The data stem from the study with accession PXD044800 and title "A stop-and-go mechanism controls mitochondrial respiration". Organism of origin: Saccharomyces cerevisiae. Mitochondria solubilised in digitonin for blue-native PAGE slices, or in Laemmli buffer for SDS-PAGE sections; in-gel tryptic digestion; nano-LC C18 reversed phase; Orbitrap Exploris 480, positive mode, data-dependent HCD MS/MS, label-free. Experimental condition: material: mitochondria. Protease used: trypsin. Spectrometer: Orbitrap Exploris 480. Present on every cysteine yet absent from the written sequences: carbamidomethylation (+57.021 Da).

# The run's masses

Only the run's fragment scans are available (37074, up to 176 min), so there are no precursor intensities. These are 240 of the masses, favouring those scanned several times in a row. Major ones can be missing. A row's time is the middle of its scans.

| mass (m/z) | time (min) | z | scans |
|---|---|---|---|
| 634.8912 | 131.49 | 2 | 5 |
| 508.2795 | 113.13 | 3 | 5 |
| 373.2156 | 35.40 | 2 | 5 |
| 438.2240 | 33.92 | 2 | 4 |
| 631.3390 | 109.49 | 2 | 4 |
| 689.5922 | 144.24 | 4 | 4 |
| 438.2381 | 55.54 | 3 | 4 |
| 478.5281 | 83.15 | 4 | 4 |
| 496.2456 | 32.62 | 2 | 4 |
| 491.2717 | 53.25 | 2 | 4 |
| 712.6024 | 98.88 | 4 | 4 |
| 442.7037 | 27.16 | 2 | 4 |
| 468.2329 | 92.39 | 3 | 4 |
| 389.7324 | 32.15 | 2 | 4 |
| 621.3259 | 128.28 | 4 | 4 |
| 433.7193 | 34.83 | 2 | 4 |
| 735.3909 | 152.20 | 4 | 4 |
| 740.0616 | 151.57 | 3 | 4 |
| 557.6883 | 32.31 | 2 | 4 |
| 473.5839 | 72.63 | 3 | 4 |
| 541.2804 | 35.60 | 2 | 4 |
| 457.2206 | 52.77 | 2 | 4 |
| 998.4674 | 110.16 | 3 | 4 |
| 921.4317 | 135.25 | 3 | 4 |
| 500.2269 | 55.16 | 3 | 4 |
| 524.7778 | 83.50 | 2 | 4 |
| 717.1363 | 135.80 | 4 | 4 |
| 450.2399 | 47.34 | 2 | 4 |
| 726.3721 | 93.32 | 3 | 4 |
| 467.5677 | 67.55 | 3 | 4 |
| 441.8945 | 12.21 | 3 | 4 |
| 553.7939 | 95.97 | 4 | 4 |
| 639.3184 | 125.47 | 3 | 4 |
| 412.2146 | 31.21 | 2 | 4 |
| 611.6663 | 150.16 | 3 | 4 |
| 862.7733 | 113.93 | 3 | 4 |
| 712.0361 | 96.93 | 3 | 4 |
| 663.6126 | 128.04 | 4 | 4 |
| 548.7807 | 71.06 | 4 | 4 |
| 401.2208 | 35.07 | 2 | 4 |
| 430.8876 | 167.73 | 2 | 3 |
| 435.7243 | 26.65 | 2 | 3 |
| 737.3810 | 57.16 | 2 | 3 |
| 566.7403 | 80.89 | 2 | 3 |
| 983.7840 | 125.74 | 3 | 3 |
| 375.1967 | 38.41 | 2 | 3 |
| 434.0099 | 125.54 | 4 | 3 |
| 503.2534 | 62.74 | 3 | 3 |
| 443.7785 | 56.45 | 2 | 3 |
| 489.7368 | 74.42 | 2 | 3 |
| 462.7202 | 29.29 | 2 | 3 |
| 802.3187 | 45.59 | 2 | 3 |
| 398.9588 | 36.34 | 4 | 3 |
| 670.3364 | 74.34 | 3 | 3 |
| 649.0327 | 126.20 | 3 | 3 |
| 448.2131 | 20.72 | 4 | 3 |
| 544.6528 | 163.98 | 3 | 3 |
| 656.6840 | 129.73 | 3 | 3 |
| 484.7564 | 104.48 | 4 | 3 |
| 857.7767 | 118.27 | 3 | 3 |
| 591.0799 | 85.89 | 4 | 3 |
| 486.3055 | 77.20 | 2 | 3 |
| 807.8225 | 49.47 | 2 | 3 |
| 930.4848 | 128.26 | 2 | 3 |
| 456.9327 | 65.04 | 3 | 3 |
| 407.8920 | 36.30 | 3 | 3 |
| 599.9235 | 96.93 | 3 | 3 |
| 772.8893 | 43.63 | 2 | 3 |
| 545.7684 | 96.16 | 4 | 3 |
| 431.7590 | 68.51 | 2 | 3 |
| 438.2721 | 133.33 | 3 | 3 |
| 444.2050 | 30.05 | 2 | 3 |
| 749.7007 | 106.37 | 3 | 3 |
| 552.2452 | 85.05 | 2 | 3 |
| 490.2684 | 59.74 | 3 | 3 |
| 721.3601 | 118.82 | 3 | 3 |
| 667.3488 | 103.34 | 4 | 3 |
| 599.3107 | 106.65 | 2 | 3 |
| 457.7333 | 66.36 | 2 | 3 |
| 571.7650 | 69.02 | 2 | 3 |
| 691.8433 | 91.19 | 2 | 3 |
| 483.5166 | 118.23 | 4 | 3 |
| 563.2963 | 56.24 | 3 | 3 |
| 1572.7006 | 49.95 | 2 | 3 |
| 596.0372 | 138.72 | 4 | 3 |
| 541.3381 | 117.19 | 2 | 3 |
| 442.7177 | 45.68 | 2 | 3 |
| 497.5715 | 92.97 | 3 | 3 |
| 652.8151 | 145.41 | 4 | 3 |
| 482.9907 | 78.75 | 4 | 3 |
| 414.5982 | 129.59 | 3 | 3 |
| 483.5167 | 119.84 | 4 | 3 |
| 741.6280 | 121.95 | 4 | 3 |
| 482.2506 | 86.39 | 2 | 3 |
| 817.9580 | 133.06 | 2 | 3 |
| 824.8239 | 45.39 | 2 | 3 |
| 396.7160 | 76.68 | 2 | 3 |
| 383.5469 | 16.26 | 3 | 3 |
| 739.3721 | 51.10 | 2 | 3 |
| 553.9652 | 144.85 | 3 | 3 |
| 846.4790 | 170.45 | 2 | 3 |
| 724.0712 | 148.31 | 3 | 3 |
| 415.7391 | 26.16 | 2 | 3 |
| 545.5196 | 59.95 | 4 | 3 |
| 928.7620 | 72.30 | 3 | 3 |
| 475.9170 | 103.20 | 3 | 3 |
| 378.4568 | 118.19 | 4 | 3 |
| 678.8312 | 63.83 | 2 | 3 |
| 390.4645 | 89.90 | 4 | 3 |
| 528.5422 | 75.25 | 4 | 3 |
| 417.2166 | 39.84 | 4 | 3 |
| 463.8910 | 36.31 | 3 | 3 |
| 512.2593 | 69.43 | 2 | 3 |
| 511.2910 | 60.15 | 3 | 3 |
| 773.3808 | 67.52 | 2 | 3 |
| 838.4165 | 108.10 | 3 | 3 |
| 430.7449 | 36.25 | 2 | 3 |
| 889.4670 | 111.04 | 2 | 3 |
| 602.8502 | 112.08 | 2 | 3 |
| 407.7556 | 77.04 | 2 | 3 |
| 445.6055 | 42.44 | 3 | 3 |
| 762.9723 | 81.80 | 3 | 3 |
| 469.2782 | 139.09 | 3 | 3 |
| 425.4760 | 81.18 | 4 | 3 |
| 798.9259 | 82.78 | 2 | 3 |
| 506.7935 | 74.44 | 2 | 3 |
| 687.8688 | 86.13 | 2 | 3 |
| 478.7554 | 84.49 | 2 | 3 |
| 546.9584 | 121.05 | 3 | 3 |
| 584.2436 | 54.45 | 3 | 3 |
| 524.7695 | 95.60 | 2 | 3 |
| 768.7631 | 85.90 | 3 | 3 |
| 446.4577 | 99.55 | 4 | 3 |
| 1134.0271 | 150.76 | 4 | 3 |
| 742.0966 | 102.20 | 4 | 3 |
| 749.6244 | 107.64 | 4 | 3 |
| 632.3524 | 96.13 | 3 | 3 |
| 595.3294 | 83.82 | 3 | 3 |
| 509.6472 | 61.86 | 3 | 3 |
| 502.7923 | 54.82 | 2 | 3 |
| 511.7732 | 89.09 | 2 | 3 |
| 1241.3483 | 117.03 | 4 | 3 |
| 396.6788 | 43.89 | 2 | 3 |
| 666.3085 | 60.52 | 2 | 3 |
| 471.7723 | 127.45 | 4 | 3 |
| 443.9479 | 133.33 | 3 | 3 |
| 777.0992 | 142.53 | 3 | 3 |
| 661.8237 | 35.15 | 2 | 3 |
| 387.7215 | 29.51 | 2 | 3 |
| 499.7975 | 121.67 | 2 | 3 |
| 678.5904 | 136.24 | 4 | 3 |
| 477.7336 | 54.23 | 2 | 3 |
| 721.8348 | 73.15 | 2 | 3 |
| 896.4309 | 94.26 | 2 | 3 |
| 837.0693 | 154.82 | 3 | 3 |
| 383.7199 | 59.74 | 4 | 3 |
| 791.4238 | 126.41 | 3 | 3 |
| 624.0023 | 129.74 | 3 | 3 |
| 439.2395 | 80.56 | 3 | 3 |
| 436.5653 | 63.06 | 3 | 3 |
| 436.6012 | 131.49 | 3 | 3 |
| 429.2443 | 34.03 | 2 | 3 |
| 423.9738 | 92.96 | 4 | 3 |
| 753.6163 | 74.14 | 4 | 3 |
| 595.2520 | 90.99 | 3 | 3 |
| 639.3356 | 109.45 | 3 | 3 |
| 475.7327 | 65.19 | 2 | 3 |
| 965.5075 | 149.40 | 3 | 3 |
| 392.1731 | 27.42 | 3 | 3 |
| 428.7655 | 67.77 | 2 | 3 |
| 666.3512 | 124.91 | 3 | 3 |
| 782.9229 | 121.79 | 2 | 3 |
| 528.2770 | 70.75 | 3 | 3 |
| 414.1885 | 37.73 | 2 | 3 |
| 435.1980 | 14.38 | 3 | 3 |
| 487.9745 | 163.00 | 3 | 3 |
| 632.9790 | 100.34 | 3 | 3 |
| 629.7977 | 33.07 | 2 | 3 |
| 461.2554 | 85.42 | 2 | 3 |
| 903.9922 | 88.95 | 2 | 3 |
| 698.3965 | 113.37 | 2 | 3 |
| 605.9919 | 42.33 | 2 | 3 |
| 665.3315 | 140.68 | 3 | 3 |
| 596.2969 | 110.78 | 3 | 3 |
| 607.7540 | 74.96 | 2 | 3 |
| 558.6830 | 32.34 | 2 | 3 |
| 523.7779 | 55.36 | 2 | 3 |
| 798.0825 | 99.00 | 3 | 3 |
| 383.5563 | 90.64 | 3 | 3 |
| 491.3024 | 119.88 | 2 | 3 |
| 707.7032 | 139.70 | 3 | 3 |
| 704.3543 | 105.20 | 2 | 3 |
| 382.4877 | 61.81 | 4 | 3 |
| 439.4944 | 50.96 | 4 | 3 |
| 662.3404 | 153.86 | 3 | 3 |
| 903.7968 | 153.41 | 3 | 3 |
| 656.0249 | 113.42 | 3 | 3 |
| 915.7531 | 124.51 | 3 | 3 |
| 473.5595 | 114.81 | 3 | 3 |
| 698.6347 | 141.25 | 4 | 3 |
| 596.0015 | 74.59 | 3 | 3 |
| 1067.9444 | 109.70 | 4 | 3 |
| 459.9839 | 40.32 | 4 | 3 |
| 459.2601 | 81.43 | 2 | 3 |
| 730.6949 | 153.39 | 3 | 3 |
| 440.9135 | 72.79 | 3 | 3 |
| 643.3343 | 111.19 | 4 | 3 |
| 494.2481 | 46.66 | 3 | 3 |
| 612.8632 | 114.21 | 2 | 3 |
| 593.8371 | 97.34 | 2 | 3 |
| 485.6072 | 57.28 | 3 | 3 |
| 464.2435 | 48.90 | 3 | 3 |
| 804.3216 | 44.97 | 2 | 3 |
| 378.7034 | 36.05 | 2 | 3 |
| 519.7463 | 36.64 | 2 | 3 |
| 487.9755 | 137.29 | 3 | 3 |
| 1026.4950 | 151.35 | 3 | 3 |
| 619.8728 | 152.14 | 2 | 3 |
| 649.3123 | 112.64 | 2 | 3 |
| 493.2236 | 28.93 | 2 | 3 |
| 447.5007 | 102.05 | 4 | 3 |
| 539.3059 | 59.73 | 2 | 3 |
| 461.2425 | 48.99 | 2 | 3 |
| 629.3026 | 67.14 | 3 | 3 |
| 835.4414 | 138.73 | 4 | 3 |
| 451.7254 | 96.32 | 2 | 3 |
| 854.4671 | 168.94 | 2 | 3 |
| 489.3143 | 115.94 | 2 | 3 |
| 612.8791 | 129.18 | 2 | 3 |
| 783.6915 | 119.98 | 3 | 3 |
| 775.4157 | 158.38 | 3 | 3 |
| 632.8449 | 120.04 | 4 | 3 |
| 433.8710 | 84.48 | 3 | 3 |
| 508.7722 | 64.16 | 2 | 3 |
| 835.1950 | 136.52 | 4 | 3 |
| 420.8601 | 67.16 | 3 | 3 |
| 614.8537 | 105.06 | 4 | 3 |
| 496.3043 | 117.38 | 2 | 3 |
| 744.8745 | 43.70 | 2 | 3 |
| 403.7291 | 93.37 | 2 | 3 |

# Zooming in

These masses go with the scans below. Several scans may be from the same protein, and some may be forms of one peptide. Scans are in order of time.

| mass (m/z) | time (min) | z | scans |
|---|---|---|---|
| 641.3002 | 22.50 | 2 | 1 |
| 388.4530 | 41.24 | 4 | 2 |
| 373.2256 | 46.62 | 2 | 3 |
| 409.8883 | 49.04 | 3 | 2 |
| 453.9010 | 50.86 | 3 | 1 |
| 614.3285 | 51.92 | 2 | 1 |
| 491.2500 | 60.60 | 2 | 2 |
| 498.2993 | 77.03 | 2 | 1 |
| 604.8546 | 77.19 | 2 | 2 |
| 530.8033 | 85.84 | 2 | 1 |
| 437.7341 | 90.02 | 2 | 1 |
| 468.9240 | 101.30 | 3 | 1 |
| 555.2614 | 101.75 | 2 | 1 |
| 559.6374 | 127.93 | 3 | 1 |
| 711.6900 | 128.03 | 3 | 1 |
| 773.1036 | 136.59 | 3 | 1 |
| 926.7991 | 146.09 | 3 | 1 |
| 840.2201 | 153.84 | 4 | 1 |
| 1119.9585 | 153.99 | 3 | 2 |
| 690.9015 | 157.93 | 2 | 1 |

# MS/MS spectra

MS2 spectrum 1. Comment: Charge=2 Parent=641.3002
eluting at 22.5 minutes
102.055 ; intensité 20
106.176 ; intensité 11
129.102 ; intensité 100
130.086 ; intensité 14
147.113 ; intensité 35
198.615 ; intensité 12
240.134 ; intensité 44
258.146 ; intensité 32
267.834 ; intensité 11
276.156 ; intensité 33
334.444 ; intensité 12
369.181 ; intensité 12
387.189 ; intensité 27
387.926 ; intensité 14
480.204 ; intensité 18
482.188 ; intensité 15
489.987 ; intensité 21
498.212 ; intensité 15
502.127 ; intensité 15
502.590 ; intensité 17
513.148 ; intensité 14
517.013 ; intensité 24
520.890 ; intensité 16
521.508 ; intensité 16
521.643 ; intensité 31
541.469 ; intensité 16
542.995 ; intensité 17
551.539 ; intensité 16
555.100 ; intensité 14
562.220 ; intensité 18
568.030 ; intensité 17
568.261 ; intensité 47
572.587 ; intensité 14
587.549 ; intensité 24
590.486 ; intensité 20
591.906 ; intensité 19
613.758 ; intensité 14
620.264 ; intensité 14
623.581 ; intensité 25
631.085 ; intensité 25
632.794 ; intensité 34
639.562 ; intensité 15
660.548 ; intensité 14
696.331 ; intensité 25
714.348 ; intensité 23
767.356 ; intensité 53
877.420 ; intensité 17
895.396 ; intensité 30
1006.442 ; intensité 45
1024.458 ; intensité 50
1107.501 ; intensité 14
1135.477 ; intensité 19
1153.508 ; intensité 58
Peaks accounted for: 147.113 y1+ +K, 276.156 y2+ +E, 568.261 y4+ +YE, 696.331 y5+ +Q, 767.356 y6+ +A, 1024.458 y8+ +EQ, 1153.508 y9+ +E, 258.146 b2+ +KE, 387.189 b3+ +E, 714.348 b6+ +QAQ, 877.420 b7+ +Y, 1006.442 b8+ +E, 1135.477 b9+ +E, 129.102 y1-H2O+, 130.086 y1-NH3+, 240.134 b2-H2O+, 369.181 b3-H2O+, 498.212 b4-NH3+, 1107.501 a9+, 632.794 p-NH3++, 102.055 imm(E)
Sequences that fit:
* KEEQAQYEEK: near certain
Source protein: ATP synthase subunit e, mitochondrial (TIM11, P81449)

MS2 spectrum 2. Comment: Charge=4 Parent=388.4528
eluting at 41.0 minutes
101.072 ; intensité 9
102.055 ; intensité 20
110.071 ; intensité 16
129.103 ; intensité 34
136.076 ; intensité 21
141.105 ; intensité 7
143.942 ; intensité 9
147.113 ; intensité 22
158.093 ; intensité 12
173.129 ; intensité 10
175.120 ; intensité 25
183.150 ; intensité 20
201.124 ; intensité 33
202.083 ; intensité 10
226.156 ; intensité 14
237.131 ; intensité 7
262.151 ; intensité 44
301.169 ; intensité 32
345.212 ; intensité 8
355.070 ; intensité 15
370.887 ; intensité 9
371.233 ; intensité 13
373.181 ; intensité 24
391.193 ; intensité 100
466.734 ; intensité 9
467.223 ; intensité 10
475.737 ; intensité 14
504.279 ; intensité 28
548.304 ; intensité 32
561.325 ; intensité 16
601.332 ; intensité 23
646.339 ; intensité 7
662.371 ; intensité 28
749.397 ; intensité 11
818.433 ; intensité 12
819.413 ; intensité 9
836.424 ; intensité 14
Peaks accounted for: 175.120 y1+ +R, 262.151 y2+ +S, 391.193 y3+ +E, 504.279 y4+ +I, 601.332 y5+ +P, 301.169 y5++, 226.156 b2+ +KP, 749.397 b7+, 836.424 b8+ +S, 475.737 b9++ +N, 158.093 y1-NH3+, 373.181 y3-H2O+, 466.734 b9-H2O++, 467.223 b9-NH3++, 202.083 internal SN, 102.055 imm(E), 110.071 imm(H)
Sequences that fit:
* KPHVASESNPIESR: near certain
Source protein: Heme A synthase COX15 (COX15, P40086)

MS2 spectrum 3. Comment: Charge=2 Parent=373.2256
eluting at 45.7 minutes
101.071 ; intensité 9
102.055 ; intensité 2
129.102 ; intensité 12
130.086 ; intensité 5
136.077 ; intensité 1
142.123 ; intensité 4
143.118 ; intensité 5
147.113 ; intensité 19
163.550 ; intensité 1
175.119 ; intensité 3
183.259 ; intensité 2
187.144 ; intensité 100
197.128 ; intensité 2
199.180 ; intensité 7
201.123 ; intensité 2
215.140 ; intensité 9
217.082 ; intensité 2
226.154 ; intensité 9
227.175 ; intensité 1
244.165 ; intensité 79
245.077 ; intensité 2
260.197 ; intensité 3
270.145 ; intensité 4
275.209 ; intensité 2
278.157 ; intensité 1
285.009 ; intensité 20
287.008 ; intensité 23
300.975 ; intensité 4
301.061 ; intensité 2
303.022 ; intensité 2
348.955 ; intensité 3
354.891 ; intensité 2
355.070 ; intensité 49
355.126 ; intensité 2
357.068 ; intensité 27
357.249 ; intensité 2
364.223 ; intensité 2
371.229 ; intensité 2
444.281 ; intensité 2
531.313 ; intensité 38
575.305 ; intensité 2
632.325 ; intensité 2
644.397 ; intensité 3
Peaks accounted for: 147.113 y1+ +K, 244.165 y2+ +P, 357.249 y3+ +I, 444.281 y4+ +S, 531.313 y5+ +S, 644.397 y6+ +I, 215.140 b2+ +TI, 129.102 y1-H2O+, 130.086 y1-NH3+, 226.154 y2-H2O+, 197.128 b2-H2O+, 187.144 a2+, 364.223 p-H2O++, 201.123 internal IS
Sequences that fit:
* TISSIPK: near certain
Source protein: Holocytochrome-c synthase (CYC3, P06182)

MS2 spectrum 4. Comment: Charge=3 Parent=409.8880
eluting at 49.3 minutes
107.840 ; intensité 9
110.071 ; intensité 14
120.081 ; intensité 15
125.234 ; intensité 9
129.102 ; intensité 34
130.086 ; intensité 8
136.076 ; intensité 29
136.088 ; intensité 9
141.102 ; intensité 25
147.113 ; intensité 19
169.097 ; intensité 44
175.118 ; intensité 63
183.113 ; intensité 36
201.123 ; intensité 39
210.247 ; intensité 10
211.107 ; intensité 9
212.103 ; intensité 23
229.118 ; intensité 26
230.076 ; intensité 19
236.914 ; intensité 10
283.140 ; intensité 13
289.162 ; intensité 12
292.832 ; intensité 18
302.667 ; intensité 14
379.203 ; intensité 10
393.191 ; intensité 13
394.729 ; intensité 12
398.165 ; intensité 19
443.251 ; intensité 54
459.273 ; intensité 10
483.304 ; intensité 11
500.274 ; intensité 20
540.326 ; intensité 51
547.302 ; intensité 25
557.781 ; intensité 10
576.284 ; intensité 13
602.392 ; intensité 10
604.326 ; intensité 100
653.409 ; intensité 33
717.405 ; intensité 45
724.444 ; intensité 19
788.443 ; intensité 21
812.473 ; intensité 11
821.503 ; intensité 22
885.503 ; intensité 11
Peaks accounted for: 147.113 y1+ +K, 547.302 y4+ +PM(ox)R, 604.326 y5+ +G, 302.667 y5++, 717.405 y6+ +I, 788.443 y7+ +A, 394.729 y7++, 885.503 y8+ +P, 443.251 y8++, 500.274 y9++ +N, 557.781 y10++ +D, 229.118 b2+ +LD, 129.102 y1-H2O+, 130.086 y1-NH3+, 483.304 y4-CH4SO+, 540.326 y5-CH4SO+, 653.409 y6-CH4SO+, 724.444 y7-CH4SO+, 821.503 y8-CH4SO+, 211.107 b2-H2O+, 201.123 a2+, 141.102 internal PA-CO, 169.097 internal PA, 212.103 internal NP, 230.076 internal DN, 283.140 internal NPA, 398.165 internal DNPA
Sequences that fit:
* LDNPAIGPM(ox)RK: near certain
Source protein: Heme A synthase COX15 (COX15, P40086)

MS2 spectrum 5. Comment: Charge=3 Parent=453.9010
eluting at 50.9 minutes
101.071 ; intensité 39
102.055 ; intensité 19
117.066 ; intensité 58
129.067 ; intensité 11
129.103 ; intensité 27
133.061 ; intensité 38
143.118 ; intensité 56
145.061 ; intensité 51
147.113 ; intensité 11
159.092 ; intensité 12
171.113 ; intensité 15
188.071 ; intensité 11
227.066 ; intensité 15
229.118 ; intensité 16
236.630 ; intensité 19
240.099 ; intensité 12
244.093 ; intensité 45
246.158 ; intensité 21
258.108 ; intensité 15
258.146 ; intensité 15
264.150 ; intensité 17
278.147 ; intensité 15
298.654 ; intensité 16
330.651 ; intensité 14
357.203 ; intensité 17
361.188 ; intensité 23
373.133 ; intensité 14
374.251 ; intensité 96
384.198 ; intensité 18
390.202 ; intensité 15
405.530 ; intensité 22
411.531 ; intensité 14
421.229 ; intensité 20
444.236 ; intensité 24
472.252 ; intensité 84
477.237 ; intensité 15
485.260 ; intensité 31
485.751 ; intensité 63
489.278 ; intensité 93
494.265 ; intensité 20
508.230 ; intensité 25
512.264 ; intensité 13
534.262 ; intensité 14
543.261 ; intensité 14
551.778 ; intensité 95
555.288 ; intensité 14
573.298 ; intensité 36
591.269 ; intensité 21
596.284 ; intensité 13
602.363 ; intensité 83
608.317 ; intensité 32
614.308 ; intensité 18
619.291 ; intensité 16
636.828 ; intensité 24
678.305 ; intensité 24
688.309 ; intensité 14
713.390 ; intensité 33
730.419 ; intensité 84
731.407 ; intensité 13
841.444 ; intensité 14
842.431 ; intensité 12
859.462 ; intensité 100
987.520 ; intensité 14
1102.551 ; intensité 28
Peaks accounted for: 147.113 y1+ +K, 374.251 y3+ +AR, 489.278 y4+ +D, 602.363 y5+ +L, 730.419 y6+ +Q, 859.462 y7+ +E, 987.520 y8+ +Q, 494.265 y8++, 1102.551 y9+ +D, 551.778 y9++, 608.317 y10++ +L, 636.828 y11++ +G, 145.061 b2+ +SG, 258.146 b3+ +L, 129.103 y1-H2O+, 472.252 y4-NH3+, 236.630 y4-NH3++, 713.390 y6-NH3+, 357.203 y6-NH3++, 841.444 y7-H2O+, 842.431 y7-NH3+, 421.229 y7-H2O++, 485.260 y8-H2O++, 485.751 y8-NH3++, 543.261 y9-NH3++, 117.066 a2+, 143.118 internal GL-CO, 171.113 internal GL, 229.118 internal LD, 240.099 internal QE-H2O, 244.093 internal DQ, 258.108 internal QE, 373.133 internal DQE, 101.071 imm(Q), 102.055 imm(E)
Sequences that fit:
* SGLDQEQLDARK: near certain
Source protein: Heme A synthase COX15 (COX15, P40086)

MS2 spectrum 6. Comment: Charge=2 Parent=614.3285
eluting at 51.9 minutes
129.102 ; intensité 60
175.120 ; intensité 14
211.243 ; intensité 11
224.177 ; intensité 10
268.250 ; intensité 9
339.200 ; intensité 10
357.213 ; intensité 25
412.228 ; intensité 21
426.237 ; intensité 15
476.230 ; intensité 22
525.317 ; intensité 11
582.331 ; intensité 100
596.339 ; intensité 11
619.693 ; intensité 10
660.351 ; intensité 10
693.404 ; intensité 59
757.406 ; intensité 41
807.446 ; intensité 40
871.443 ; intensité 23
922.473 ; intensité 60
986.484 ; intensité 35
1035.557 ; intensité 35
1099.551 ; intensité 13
Peaks accounted for: 175.120 y1+ +R, 476.230 y4+ +GPM(ox), 660.351 y6+ +AI, 757.406 y7+ +P, 871.443 y8+ +N, 986.484 y9+ +D, 1099.551 y10+ +L, 357.213 b3+ +KLD, 412.228 y4-CH4SO+, 525.317 y5-CH4SO+, 693.404 y7-CH4SO+, 807.446 y8-CH4SO+, 922.473 y9-CH4SO+, 1035.557 y10-CH4SO+, 224.177 b2-H2O+, 339.200 b3-H2O+, 582.331 p-CH4SO++
Sequences that fit:
* KLDNPAIGPM(ox)R: near certain
Source protein: Heme A synthase COX15 (COX15, P40086)

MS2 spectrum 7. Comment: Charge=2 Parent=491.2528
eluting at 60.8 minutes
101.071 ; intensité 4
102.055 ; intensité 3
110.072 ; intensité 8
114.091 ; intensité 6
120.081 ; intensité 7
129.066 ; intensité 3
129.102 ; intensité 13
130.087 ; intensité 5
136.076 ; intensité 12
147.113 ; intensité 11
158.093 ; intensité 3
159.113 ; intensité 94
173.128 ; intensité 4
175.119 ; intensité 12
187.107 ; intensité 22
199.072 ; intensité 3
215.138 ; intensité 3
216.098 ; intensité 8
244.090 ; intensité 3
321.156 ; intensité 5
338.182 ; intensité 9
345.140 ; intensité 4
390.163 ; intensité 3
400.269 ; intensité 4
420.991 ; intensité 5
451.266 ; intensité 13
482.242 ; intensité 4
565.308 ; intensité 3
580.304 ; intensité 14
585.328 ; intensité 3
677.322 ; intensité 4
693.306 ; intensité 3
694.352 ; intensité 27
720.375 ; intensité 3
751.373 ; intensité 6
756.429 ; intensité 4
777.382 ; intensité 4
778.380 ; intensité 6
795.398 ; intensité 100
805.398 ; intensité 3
Peaks accounted for: 175.119 y1+ +R, 338.182 y2+ +Y, 451.266 y3+ +L, 580.304 y4+ +E, 694.352 y5+ +N, 795.398 y6+ +T, 187.107 b2+ +SV, 158.093 y1-NH3+, 321.156 y2-NH3+, 677.322 y5-NH3+, 777.382 y6-H2O+, 159.113 a2+, 216.098 internal TN, 345.140 internal TNE, 102.055 imm(E), 136.076 imm(Y)
Sequences that fit:
* SVTNELYR: near certain
Source protein: Mitochondrial FAD carrier protein FLX1 (FLX1, P40464)

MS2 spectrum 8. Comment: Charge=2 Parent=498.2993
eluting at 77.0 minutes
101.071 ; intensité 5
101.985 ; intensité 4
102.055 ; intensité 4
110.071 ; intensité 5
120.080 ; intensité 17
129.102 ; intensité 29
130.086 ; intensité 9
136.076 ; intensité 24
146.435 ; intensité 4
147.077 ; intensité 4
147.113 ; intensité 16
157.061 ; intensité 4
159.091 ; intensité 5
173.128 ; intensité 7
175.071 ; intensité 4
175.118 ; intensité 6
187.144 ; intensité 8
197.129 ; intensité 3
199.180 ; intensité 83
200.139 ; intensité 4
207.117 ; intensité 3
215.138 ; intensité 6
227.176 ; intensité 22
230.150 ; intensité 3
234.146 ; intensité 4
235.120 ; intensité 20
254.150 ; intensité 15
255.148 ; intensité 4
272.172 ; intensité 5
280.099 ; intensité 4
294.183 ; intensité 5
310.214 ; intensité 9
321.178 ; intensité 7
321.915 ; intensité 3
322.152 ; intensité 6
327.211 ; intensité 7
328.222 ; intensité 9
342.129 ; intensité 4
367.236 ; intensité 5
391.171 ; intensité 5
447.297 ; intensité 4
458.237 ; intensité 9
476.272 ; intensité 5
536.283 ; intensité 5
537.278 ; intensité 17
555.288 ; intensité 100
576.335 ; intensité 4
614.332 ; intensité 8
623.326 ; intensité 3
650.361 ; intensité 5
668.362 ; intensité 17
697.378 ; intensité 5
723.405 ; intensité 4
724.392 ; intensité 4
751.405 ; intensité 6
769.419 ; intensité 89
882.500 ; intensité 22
Peaks accounted for: 147.113 y1+ +K, 234.146 y2+ +S, 321.178 y3+ +S, 458.237 y4+ +H, 555.288 y5+ +P, 668.362 y6+ +L, 769.419 y7+ +T, 882.500 y8+ +I, 227.176 b2+ +II, 328.222 b3+ +T, 129.102 y1-H2O+, 130.086 y1-NH3+, 537.278 y5-H2O+, 650.361 y6-H2O+, 751.405 y7-H2O+, 310.214 b3-H2O+, 199.180 a2+, 147.077 internal SS-CO, 157.061 internal SS-H2O, 175.071 internal SS, 187.144 internal IT-CO, 197.129 internal IT-H2O, 215.138 internal IT, 235.120 internal PH, 322.152 internal PHS, 110.071 imm(H)
Sequences that fit:
* IITLPHSSK: near certain
Source protein: Heme A synthase COX15 (COX15, P40086)

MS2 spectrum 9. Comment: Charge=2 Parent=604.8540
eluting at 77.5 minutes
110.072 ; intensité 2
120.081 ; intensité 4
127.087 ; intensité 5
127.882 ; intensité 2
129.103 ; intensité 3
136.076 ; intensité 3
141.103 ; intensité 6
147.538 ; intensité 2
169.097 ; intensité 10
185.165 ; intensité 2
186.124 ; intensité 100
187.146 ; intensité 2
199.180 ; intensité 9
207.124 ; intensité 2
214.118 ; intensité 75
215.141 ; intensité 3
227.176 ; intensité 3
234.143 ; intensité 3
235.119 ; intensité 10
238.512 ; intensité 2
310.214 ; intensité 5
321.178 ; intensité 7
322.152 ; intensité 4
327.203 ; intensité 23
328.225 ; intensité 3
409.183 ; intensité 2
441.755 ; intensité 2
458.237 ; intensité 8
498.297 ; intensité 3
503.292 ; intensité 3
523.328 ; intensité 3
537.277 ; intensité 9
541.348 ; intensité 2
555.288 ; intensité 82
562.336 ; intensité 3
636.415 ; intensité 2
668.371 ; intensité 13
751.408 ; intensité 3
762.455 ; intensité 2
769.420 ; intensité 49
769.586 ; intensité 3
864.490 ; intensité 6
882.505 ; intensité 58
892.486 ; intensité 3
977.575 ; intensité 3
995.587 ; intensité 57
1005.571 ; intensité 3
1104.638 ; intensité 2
Against scan 8, the neutral mass is about 213.11 Da heavier. The peaks in common include that scan's y2+, y3+, y4+, y5+, y6+, y7+ and y8+.
Peaks accounted for: 234.143 y2+ +SK, 321.178 y3+ +S, 458.237 y4+ +H, 555.288 y5+ +P, 668.371 y6+ +L, 769.420 y7+ +T, 882.505 y8+ +I, 441.755 y8++, 995.587 y9+ +I, 498.297 y9++, 214.118 b2+ +NV, 327.203 b3+ +I, 129.103 y1-H2O+, 537.277 y5-H2O+, 751.408 y7-H2O+, 864.490 y8-H2O+, 977.575 y9-H2O+, 523.328 b5-H2O+, 186.124 a2+, 199.180 internal II-CO, 207.124 internal PH-CO, 215.141 internal IT, 227.176 internal II, 235.119 internal PH, 310.214 internal IIT-H2O, 322.152 internal PHS, 328.225 internal IIT, 409.183 internal PHSS, 110.072 imm(H)
Sequences that fit:
* NVIITLPHSSK: near certain
Source protein: Heme A synthase COX15 (COX15, P40086)

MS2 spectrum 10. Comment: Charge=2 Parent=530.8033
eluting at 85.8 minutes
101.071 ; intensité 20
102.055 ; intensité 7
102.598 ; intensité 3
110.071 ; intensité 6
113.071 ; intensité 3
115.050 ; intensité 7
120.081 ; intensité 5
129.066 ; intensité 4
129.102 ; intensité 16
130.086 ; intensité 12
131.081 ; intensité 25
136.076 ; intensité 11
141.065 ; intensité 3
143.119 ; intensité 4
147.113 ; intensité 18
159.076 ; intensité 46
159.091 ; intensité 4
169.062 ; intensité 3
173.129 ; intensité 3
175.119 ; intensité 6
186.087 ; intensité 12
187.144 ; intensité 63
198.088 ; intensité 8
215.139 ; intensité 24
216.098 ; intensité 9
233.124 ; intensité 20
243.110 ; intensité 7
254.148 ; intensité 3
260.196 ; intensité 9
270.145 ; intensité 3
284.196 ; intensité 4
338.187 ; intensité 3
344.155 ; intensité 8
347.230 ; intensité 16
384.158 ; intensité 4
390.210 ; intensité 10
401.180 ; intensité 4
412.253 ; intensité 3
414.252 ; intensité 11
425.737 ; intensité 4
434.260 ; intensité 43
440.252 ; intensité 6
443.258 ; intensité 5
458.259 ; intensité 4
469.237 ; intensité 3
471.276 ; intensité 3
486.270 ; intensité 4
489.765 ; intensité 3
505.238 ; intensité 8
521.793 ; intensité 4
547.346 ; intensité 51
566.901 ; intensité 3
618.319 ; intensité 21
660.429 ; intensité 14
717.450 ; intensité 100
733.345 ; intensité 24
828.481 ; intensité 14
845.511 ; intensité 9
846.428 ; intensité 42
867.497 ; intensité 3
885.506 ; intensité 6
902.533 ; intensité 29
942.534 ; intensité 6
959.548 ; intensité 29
Peaks accounted for: 147.113 y1+ +K, 260.196 y2+ +L, 347.230 y3+ +S, 434.260 y4+ +S, 547.346 y5+ +L, 660.429 y6+ +I, 717.450 y7+ +G, 845.511 y8+ +Q, 902.533 y9+ +G, 959.548 y10+ +G, 159.076 b2+ +TG, 216.098 b3+ +G, 344.155 b4+ +Q, 401.180 b5+ +G, 129.102 y1-H2O+, 130.086 y1-NH3+, 828.481 y8-NH3+, 414.252 y8-H2O++, 885.506 y9-NH3+, 443.258 y9-NH3++, 942.534 y10-NH3+, 471.276 y10-H2O++, 141.065 b2-H2O+, 198.088 b3-H2O+, 131.081 a2+, 521.793 p-H2O++, 115.050 internal GG, 186.087 internal GQ, 243.110 internal GGQ, 284.196 internal GIL, 412.253 internal QGIL, 101.071 imm(Q)
Sequences that fit:
* TGGQGILSSLK: near certain
Source protein: Mitochondrial metal transporter 2 (MMT2, Q08970)

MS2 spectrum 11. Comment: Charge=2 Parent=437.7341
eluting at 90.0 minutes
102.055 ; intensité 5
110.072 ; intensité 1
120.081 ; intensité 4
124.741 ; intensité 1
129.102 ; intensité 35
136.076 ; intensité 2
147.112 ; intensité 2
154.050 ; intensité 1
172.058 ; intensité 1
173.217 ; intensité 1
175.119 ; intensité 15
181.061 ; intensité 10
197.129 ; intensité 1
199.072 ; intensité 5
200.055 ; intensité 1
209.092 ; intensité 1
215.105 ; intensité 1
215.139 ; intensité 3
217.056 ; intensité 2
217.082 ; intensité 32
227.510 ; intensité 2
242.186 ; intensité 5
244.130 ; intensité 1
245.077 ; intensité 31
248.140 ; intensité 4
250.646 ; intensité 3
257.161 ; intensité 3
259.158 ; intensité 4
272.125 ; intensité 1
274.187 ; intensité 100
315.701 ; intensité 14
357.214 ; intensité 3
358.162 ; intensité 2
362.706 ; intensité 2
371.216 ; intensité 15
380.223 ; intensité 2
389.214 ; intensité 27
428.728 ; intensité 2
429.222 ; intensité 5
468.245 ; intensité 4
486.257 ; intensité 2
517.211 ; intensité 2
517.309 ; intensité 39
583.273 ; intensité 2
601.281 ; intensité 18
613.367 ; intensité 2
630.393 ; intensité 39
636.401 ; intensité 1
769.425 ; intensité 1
Peaks accounted for: 175.119 y1+ +R, 274.187 y2+ +V, 389.214 y3+ +D, 357.214 b3+ +KVE, 486.257 b4+ +E, 601.281 b5+ +D, 257.161 y2-NH3+, 468.245 b4-H2O+, 583.273 b5-H2O+, 428.728 p-H2O++, 429.222 p-NH3++, 358.162 internal VEE, 102.055 imm(E)
Sequences that fit:
* KVEEDVR: very likely
Source protein: U3 small nucleolar RNA-associated protein 21 (UTP21, Q06078)

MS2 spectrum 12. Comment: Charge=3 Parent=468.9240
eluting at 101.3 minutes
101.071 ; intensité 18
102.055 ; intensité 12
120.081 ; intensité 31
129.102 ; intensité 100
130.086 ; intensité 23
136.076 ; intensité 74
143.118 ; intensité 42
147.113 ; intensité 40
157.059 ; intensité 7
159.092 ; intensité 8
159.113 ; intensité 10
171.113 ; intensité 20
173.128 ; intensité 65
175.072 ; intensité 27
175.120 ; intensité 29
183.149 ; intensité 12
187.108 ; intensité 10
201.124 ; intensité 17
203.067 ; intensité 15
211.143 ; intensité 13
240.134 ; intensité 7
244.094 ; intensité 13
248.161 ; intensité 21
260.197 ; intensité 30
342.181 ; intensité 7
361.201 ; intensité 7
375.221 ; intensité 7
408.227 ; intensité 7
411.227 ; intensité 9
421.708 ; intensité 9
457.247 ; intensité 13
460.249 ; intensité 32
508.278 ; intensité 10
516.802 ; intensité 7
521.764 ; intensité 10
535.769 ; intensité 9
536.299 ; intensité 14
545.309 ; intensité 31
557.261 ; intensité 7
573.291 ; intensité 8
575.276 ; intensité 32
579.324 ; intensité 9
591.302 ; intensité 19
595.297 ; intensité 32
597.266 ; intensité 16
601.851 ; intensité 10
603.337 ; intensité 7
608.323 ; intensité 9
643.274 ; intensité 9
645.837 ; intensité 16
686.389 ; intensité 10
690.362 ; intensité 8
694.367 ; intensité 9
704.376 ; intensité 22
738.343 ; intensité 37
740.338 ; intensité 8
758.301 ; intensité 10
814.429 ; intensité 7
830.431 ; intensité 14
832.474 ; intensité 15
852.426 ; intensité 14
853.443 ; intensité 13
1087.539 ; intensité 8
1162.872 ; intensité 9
Peaks accounted for: 147.113 y1+ +K, 260.197 y2+ +L, 375.221 y3+ +D, 603.337 y5+ +DL, 704.376 y6+ +T, 832.474 y7+ +K, 516.802 y9++ +SL, 545.309 y10++ +G, 601.851 y11++ +I, 203.067 b2+ +DS, 573.291 b6+, 129.102 y1-H2O+, 130.086 y1-NH3+, 408.227 y7-NH3++, 508.278 y9-NH3++, 536.299 y10-H2O++, 175.072 a2+
Sequences that fit:
* DSIGSLKTDLDLK: near certain
Source protein: Mitochondrial metal transporter 2 (MMT2, Q08970)

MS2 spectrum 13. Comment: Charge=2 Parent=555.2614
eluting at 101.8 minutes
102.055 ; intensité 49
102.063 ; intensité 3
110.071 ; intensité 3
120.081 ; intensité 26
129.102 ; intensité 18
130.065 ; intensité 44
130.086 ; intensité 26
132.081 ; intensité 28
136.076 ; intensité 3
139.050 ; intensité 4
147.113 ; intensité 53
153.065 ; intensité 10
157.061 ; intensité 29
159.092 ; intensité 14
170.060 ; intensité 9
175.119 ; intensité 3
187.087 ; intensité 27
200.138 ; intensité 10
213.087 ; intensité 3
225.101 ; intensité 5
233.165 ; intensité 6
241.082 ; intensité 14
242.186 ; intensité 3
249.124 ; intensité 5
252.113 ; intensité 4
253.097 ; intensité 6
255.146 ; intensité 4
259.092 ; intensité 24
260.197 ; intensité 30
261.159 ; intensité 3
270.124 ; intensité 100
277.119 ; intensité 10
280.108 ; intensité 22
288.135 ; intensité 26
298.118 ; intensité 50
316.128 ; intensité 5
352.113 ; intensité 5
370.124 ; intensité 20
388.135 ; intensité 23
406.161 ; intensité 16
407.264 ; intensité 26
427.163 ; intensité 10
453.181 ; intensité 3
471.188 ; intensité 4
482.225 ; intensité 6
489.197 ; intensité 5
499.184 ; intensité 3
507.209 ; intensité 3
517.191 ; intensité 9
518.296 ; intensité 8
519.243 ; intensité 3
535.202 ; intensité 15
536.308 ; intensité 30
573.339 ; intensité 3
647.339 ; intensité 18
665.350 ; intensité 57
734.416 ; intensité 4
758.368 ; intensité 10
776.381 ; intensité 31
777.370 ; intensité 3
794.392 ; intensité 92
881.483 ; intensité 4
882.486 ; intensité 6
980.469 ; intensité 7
Peaks accounted for: 147.113 y1+ +K, 260.197 y2+ +I, 407.264 y3+ +F, 536.308 y4+ +E, 665.350 y5+ +E, 794.392 y6+ +E, 980.469 y7+ +W, 316.128 b2+ +EW, 129.102 y1-H2O+, 130.086 y1-NH3+, 242.186 y2-H2O+, 518.296 y4-H2O+, 647.339 y5-H2O+, 776.381 y6-H2O+, 777.370 y6-NH3+, 482.225 y7-NH3++, 298.118 b2-H2O+, 427.163 b3-H2O+, 102.055 a1+, 288.135 a2+, 233.165 internal FI-CO, 241.082 internal EE-H2O, 249.124 internal EF-CO, 259.092 internal EE, 261.159 internal FI, 277.119 internal EF, 370.124 internal EEE-H2O, 388.135 internal EEE, 406.161 internal EEF, 519.243 internal EEFI, 535.202 internal EEEF, 120.081 imm(F), 159.092 imm(W)
Sequences that fit:
* EWEEEFIK: near certain
Source protein: Heme A synthase COX15 (COX15, P40086)

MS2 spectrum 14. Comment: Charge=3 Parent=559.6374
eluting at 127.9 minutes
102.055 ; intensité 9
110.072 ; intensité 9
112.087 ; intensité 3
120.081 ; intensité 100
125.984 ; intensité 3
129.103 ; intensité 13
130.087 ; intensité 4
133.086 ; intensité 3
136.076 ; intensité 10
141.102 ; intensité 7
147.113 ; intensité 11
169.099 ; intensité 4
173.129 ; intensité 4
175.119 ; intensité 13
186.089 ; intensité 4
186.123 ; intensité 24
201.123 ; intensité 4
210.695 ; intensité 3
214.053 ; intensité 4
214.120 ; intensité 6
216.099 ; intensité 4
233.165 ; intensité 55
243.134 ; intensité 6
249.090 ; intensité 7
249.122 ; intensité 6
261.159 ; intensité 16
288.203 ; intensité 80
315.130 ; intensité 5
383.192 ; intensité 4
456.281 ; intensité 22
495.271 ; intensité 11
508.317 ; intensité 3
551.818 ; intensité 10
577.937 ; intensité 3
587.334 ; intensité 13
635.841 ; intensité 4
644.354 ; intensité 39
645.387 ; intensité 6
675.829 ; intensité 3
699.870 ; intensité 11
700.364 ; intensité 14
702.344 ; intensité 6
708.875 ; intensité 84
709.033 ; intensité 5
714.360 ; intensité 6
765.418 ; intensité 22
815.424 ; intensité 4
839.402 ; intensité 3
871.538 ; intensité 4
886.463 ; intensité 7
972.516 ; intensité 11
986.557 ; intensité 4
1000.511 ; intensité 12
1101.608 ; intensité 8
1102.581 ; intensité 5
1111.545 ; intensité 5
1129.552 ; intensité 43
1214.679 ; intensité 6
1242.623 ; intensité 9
Peaks accounted for: 175.119 y1+ +R, 288.203 y2+ +L, 495.271 y8++, 551.818 y9++ +I, 587.334 y10++ +A, 644.354 y11++ +N, 708.875 y12++ +E, 765.418 y13++ +L, 261.159 b2+ +FL, 635.841 y11-NH3++, 699.870 y12-H2O++, 700.364 y12-NH3++, 233.165 a2+, 173.129 internal IS-CO, 186.089 internal NA, 201.123 internal IS, 243.134 internal LE, 315.130 internal ENA, 102.055 imm(E), 112.087 imm(R-NH3), 120.081 imm(F)
Sequences that fit:
* FLENAISTIREDLR: near certain
Source protein: Mitochondrial metal transporter 2 (MMT2, Q08970)

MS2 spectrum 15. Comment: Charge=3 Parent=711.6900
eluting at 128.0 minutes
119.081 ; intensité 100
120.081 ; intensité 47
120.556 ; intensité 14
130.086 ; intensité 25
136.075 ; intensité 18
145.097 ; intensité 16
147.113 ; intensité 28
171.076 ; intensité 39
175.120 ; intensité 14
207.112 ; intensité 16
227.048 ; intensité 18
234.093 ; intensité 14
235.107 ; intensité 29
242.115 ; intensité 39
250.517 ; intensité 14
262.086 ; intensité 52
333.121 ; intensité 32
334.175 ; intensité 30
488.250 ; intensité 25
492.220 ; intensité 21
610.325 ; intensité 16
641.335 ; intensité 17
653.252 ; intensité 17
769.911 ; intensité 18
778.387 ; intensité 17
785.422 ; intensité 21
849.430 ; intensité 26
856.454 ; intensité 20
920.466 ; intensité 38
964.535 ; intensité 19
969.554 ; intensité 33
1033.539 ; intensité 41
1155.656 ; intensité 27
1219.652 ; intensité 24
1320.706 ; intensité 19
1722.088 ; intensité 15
Peaks accounted for: 147.113 y1+ +K, 641.335 y5+, 778.387 y6+ +H, 849.430 y7+ +A, 920.466 y8+ +A, 1033.539 y9+ +L, 1219.652 y11+ +SV, 610.325 y11++, 1320.706 y12+ +T, 769.911 y14++ +AF, 262.086 b2+ +TC, 333.121 b3+ +A, 130.086 y1-NH3+, 969.554 y9-CH4SO+, 1155.656 y11-CH4SO+, 234.093 a2+, 207.112 internal AY-CO, 235.107 internal AY, 334.175 internal AYV, 120.081 imm(F), 136.075 imm(Y)
Sequences that fit:
* TCAYVAFTSVLAAHM(ox)YAIK: near certain
Source protein: Heme A synthase COX15 (COX15, P40086)

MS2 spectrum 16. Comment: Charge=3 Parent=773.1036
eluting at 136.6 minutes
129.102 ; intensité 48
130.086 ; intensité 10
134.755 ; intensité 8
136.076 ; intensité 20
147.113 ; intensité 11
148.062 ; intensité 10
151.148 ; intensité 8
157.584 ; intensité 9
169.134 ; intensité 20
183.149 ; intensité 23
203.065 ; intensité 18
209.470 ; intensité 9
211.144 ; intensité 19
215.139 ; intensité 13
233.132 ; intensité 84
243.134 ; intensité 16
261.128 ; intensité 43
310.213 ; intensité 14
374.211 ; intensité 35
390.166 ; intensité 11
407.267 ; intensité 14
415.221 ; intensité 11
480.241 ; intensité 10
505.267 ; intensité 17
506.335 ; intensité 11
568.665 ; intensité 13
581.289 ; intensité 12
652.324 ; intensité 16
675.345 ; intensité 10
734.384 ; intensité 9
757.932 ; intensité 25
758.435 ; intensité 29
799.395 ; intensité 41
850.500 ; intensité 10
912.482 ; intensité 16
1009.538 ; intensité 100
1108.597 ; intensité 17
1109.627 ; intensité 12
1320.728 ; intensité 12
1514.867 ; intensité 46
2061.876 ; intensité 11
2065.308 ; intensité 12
Peaks accounted for: 147.113 y1+ +K, 480.241 y4+ +GFE, 581.289 y5+ +T, 652.324 y6+ +A, 799.395 y7+ +F, 912.482 y8+ +I, 1009.538 y9+ +P, 505.267 y9++, 1108.597 y10+ +V, 1514.867 y14+, 757.932 y14++, 261.128 b2+ +M(ox)I, 374.211 b3+ +L, 675.345 b6+ +EAT, 129.102 y1-H2O+, 130.086 y1-NH3+, 310.213 b3-CH4SO+, 233.132 a2+, 183.149 internal PI-CO, 211.144 internal PI, 215.139 internal LE-CO, 243.134 internal LE, 407.267 internal PPIV, 506.335 internal PPIVV, 758.435 y14++ 13C
Sequences that fit:
* M(ox)ILEATKPPIVVPIFATGFEK: near certain
Source protein: Tafazzin (TAZ1, Q06510)

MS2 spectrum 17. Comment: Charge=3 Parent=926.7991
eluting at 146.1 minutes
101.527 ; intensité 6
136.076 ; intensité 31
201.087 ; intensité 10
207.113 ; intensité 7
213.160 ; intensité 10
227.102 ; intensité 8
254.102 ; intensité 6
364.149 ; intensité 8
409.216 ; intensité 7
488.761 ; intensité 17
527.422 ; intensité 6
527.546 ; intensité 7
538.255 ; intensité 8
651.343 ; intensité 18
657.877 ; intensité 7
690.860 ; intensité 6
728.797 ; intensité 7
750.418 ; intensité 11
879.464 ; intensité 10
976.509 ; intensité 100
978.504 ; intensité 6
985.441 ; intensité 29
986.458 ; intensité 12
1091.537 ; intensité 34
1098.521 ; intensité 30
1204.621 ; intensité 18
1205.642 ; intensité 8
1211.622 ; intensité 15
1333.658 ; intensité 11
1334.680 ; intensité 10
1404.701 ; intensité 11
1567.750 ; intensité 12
Peaks accounted for: 409.216 y3+ +SFR, 538.255 y4+ +E, 651.343 y5+ +I, 750.418 y6+ +V, 879.464 y7+ +E, 976.509 y8+ +P, 488.761 y8++, 1091.537 y9+ +D, 1204.621 y10+ +L, 1333.658 y11+ +E, 1404.701 y12+ +A, 1567.750 y13+ +Y, 213.160 b2+ +IV, 985.441 b10+, 1098.521 b11+ +I, 1211.622 b12+ +I, 201.087 internal AE, 227.102 internal PE, 364.149 internal YAE, 136.076 imm(Y)
Sequences that fit:
* IVAEAGEGEEIIYAELDPEVIESFR: near certain
Source protein: Omega-amidase NIT3 (NIT3, P49954)

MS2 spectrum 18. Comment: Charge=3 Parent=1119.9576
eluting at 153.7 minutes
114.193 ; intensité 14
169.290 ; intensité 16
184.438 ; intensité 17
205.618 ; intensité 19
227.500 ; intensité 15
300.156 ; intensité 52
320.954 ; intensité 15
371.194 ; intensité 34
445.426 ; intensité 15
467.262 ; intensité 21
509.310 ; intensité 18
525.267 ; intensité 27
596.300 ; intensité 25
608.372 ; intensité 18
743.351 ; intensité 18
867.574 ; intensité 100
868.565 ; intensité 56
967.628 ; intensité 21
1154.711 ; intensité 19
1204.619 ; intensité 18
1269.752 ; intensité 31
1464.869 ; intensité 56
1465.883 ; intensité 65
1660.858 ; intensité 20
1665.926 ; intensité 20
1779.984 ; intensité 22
Peaks accounted for: 867.574 y8+, 1154.711 y11+ +STV, 1464.869 y14+ +PVN, 1665.926 y16+ +SN, 300.156 b3+ +DLA, 371.194 b4+ +A, 743.351 b8+, 1779.984 b19+, 525.267 b6-H2O+, 596.300 b7-H2O+, 467.262 internal PNAAI, 509.310 internal PIVAQ, 1465.883 y14+ 13C
Sequences that fit:
* DLAAATAESAPNAAILVISNPVNSTVPIVAQVLK: toss-up
Source protein: Malate dehydrogenase, mitochondrial (MDH1, P17505), if the peptide is right

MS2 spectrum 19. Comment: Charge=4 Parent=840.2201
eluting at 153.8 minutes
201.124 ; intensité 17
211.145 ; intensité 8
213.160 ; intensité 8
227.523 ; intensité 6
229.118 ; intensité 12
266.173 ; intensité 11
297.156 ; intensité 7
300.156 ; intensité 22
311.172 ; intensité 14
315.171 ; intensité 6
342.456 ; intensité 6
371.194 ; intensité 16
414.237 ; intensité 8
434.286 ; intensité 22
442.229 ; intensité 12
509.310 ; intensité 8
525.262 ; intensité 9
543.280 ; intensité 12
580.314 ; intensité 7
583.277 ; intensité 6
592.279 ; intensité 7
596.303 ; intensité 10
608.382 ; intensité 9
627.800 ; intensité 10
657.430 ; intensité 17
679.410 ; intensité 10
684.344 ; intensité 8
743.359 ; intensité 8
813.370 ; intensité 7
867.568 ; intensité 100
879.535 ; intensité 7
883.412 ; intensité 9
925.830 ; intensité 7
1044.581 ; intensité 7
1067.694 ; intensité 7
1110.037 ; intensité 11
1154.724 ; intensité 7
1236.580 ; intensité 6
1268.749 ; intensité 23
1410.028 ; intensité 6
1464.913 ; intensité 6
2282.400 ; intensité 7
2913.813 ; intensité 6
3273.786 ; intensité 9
Peaks accounted for: 657.430 y6+, 867.568 y8+ +PI, 434.286 y8++, 1067.694 y10+ +TV, 1154.724 y11+ +S, 1268.749 y12+ +N, 229.118 b2+ +DL, 300.156 b3+ +A, 371.194 b4+ +A, 442.229 b5+ +A, 543.280 b6+ +T, 743.359 b8+ +AE, 525.262 b6-H2O+, 596.303 b7-H2O+, 883.412 b10-H2O+, 1236.580 b14-H2O+, 201.124 a2+, 414.237 a5+, 211.145 internal PI, 213.160 internal LV, 311.172 internal NPV, 509.310 internal PIVAQ, 608.382 internal PIVAQV
Sequences that fit:
* DLAAATAESAPNAAILVISNPVNSTVPIVAQVLK: very likely
Source protein: Malate dehydrogenase, mitochondrial (MDH1, P17505)

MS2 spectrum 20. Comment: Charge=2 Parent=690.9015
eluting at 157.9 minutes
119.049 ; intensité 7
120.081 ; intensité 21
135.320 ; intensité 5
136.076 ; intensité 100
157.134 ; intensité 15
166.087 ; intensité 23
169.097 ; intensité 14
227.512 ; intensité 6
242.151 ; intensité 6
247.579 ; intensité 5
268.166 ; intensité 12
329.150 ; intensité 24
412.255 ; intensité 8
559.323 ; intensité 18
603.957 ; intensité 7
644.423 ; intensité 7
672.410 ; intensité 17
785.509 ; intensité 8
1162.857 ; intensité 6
Peaks accounted for: 166.087 y1+ +F, 329.150 y2+ +Y, 242.151 b3+ +AIG, 412.255 b5+ +AV, 559.323 b6+ +F, 672.410 b7+ +I, 157.134 a2+, 169.097 internal PA, 268.166 internal PAV, 120.081 imm(F), 136.076 imm(Y)
Sequences that fit:
* AIGAVFILPAVYF: near certain
Source protein: Heme A synthase COX15 (COX15, P40086)

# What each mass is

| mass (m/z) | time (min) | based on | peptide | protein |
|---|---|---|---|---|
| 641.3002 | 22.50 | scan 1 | KEEQAQYEEK | TIM11 |
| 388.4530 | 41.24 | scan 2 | KPHVASESNPIESR | COX15 |
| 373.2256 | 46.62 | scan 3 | TISSIPK | CYC3 |
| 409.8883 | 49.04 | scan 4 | LDNPAIGPM(ox)RK | COX15 |
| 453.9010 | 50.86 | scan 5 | SGLDQEQLDARK | COX15 |
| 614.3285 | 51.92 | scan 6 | KLDNPAIGPM(ox)R | COX15 |
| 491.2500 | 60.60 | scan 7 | SVTNELYR | FLX1 |
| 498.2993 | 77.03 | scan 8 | IITLPHSSK | COX15 |
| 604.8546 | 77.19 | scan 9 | NVIITLPHSSK | COX15 |
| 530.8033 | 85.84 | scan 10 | TGGQGILSSLK | MMT2 |
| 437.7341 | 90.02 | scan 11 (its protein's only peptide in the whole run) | KVEEDVR | UTP21 (rests on one peptide) |
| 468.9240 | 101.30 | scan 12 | DSIGSLKTDLDLK | MMT2 |
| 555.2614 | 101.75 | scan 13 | EWEEEFIK | COX15 |
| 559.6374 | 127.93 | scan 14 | FLENAISTIREDLR | MMT2 |
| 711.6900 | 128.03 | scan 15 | TCAYVAFTSVLAAHM(ox)YAIK | COX15 |
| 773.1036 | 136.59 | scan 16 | M(ox)ILEATKPPIVVPIFATGFEK | TAZ1 |
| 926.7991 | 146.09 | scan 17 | IVAEAGEGEEIIYAELDPEVIESFR | NIT3 |
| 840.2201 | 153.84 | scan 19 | DLAAATAESAPNAAILVISNPVNSTVPIVAQVLK | MDH1 |
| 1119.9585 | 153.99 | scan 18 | DLAAATAESAPNAAILVISNPVNSTVPIVAQVLK (uncertain) | MDH1, if the peptide is right |
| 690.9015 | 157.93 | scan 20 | AIGAVFILPAVYF | COX15 |

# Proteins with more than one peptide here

- Scans 2, 4, 5, 6, 8, 9, 13, 15 and 20: 9 peptides of Heme A synthase COX15 (COX15, P40086). These scans cover residues 66-79, 133-140, 175-187, 221-232, 282-293, 370-388 and 458-468 of its 486 residues.
- Scans 10, 12 and 14: 3 peptides of Mitochondrial metal transporter 2 (MMT2, Q08970). These scans cover residues 338-348, 371-383 and 421-434 of its 484 residues.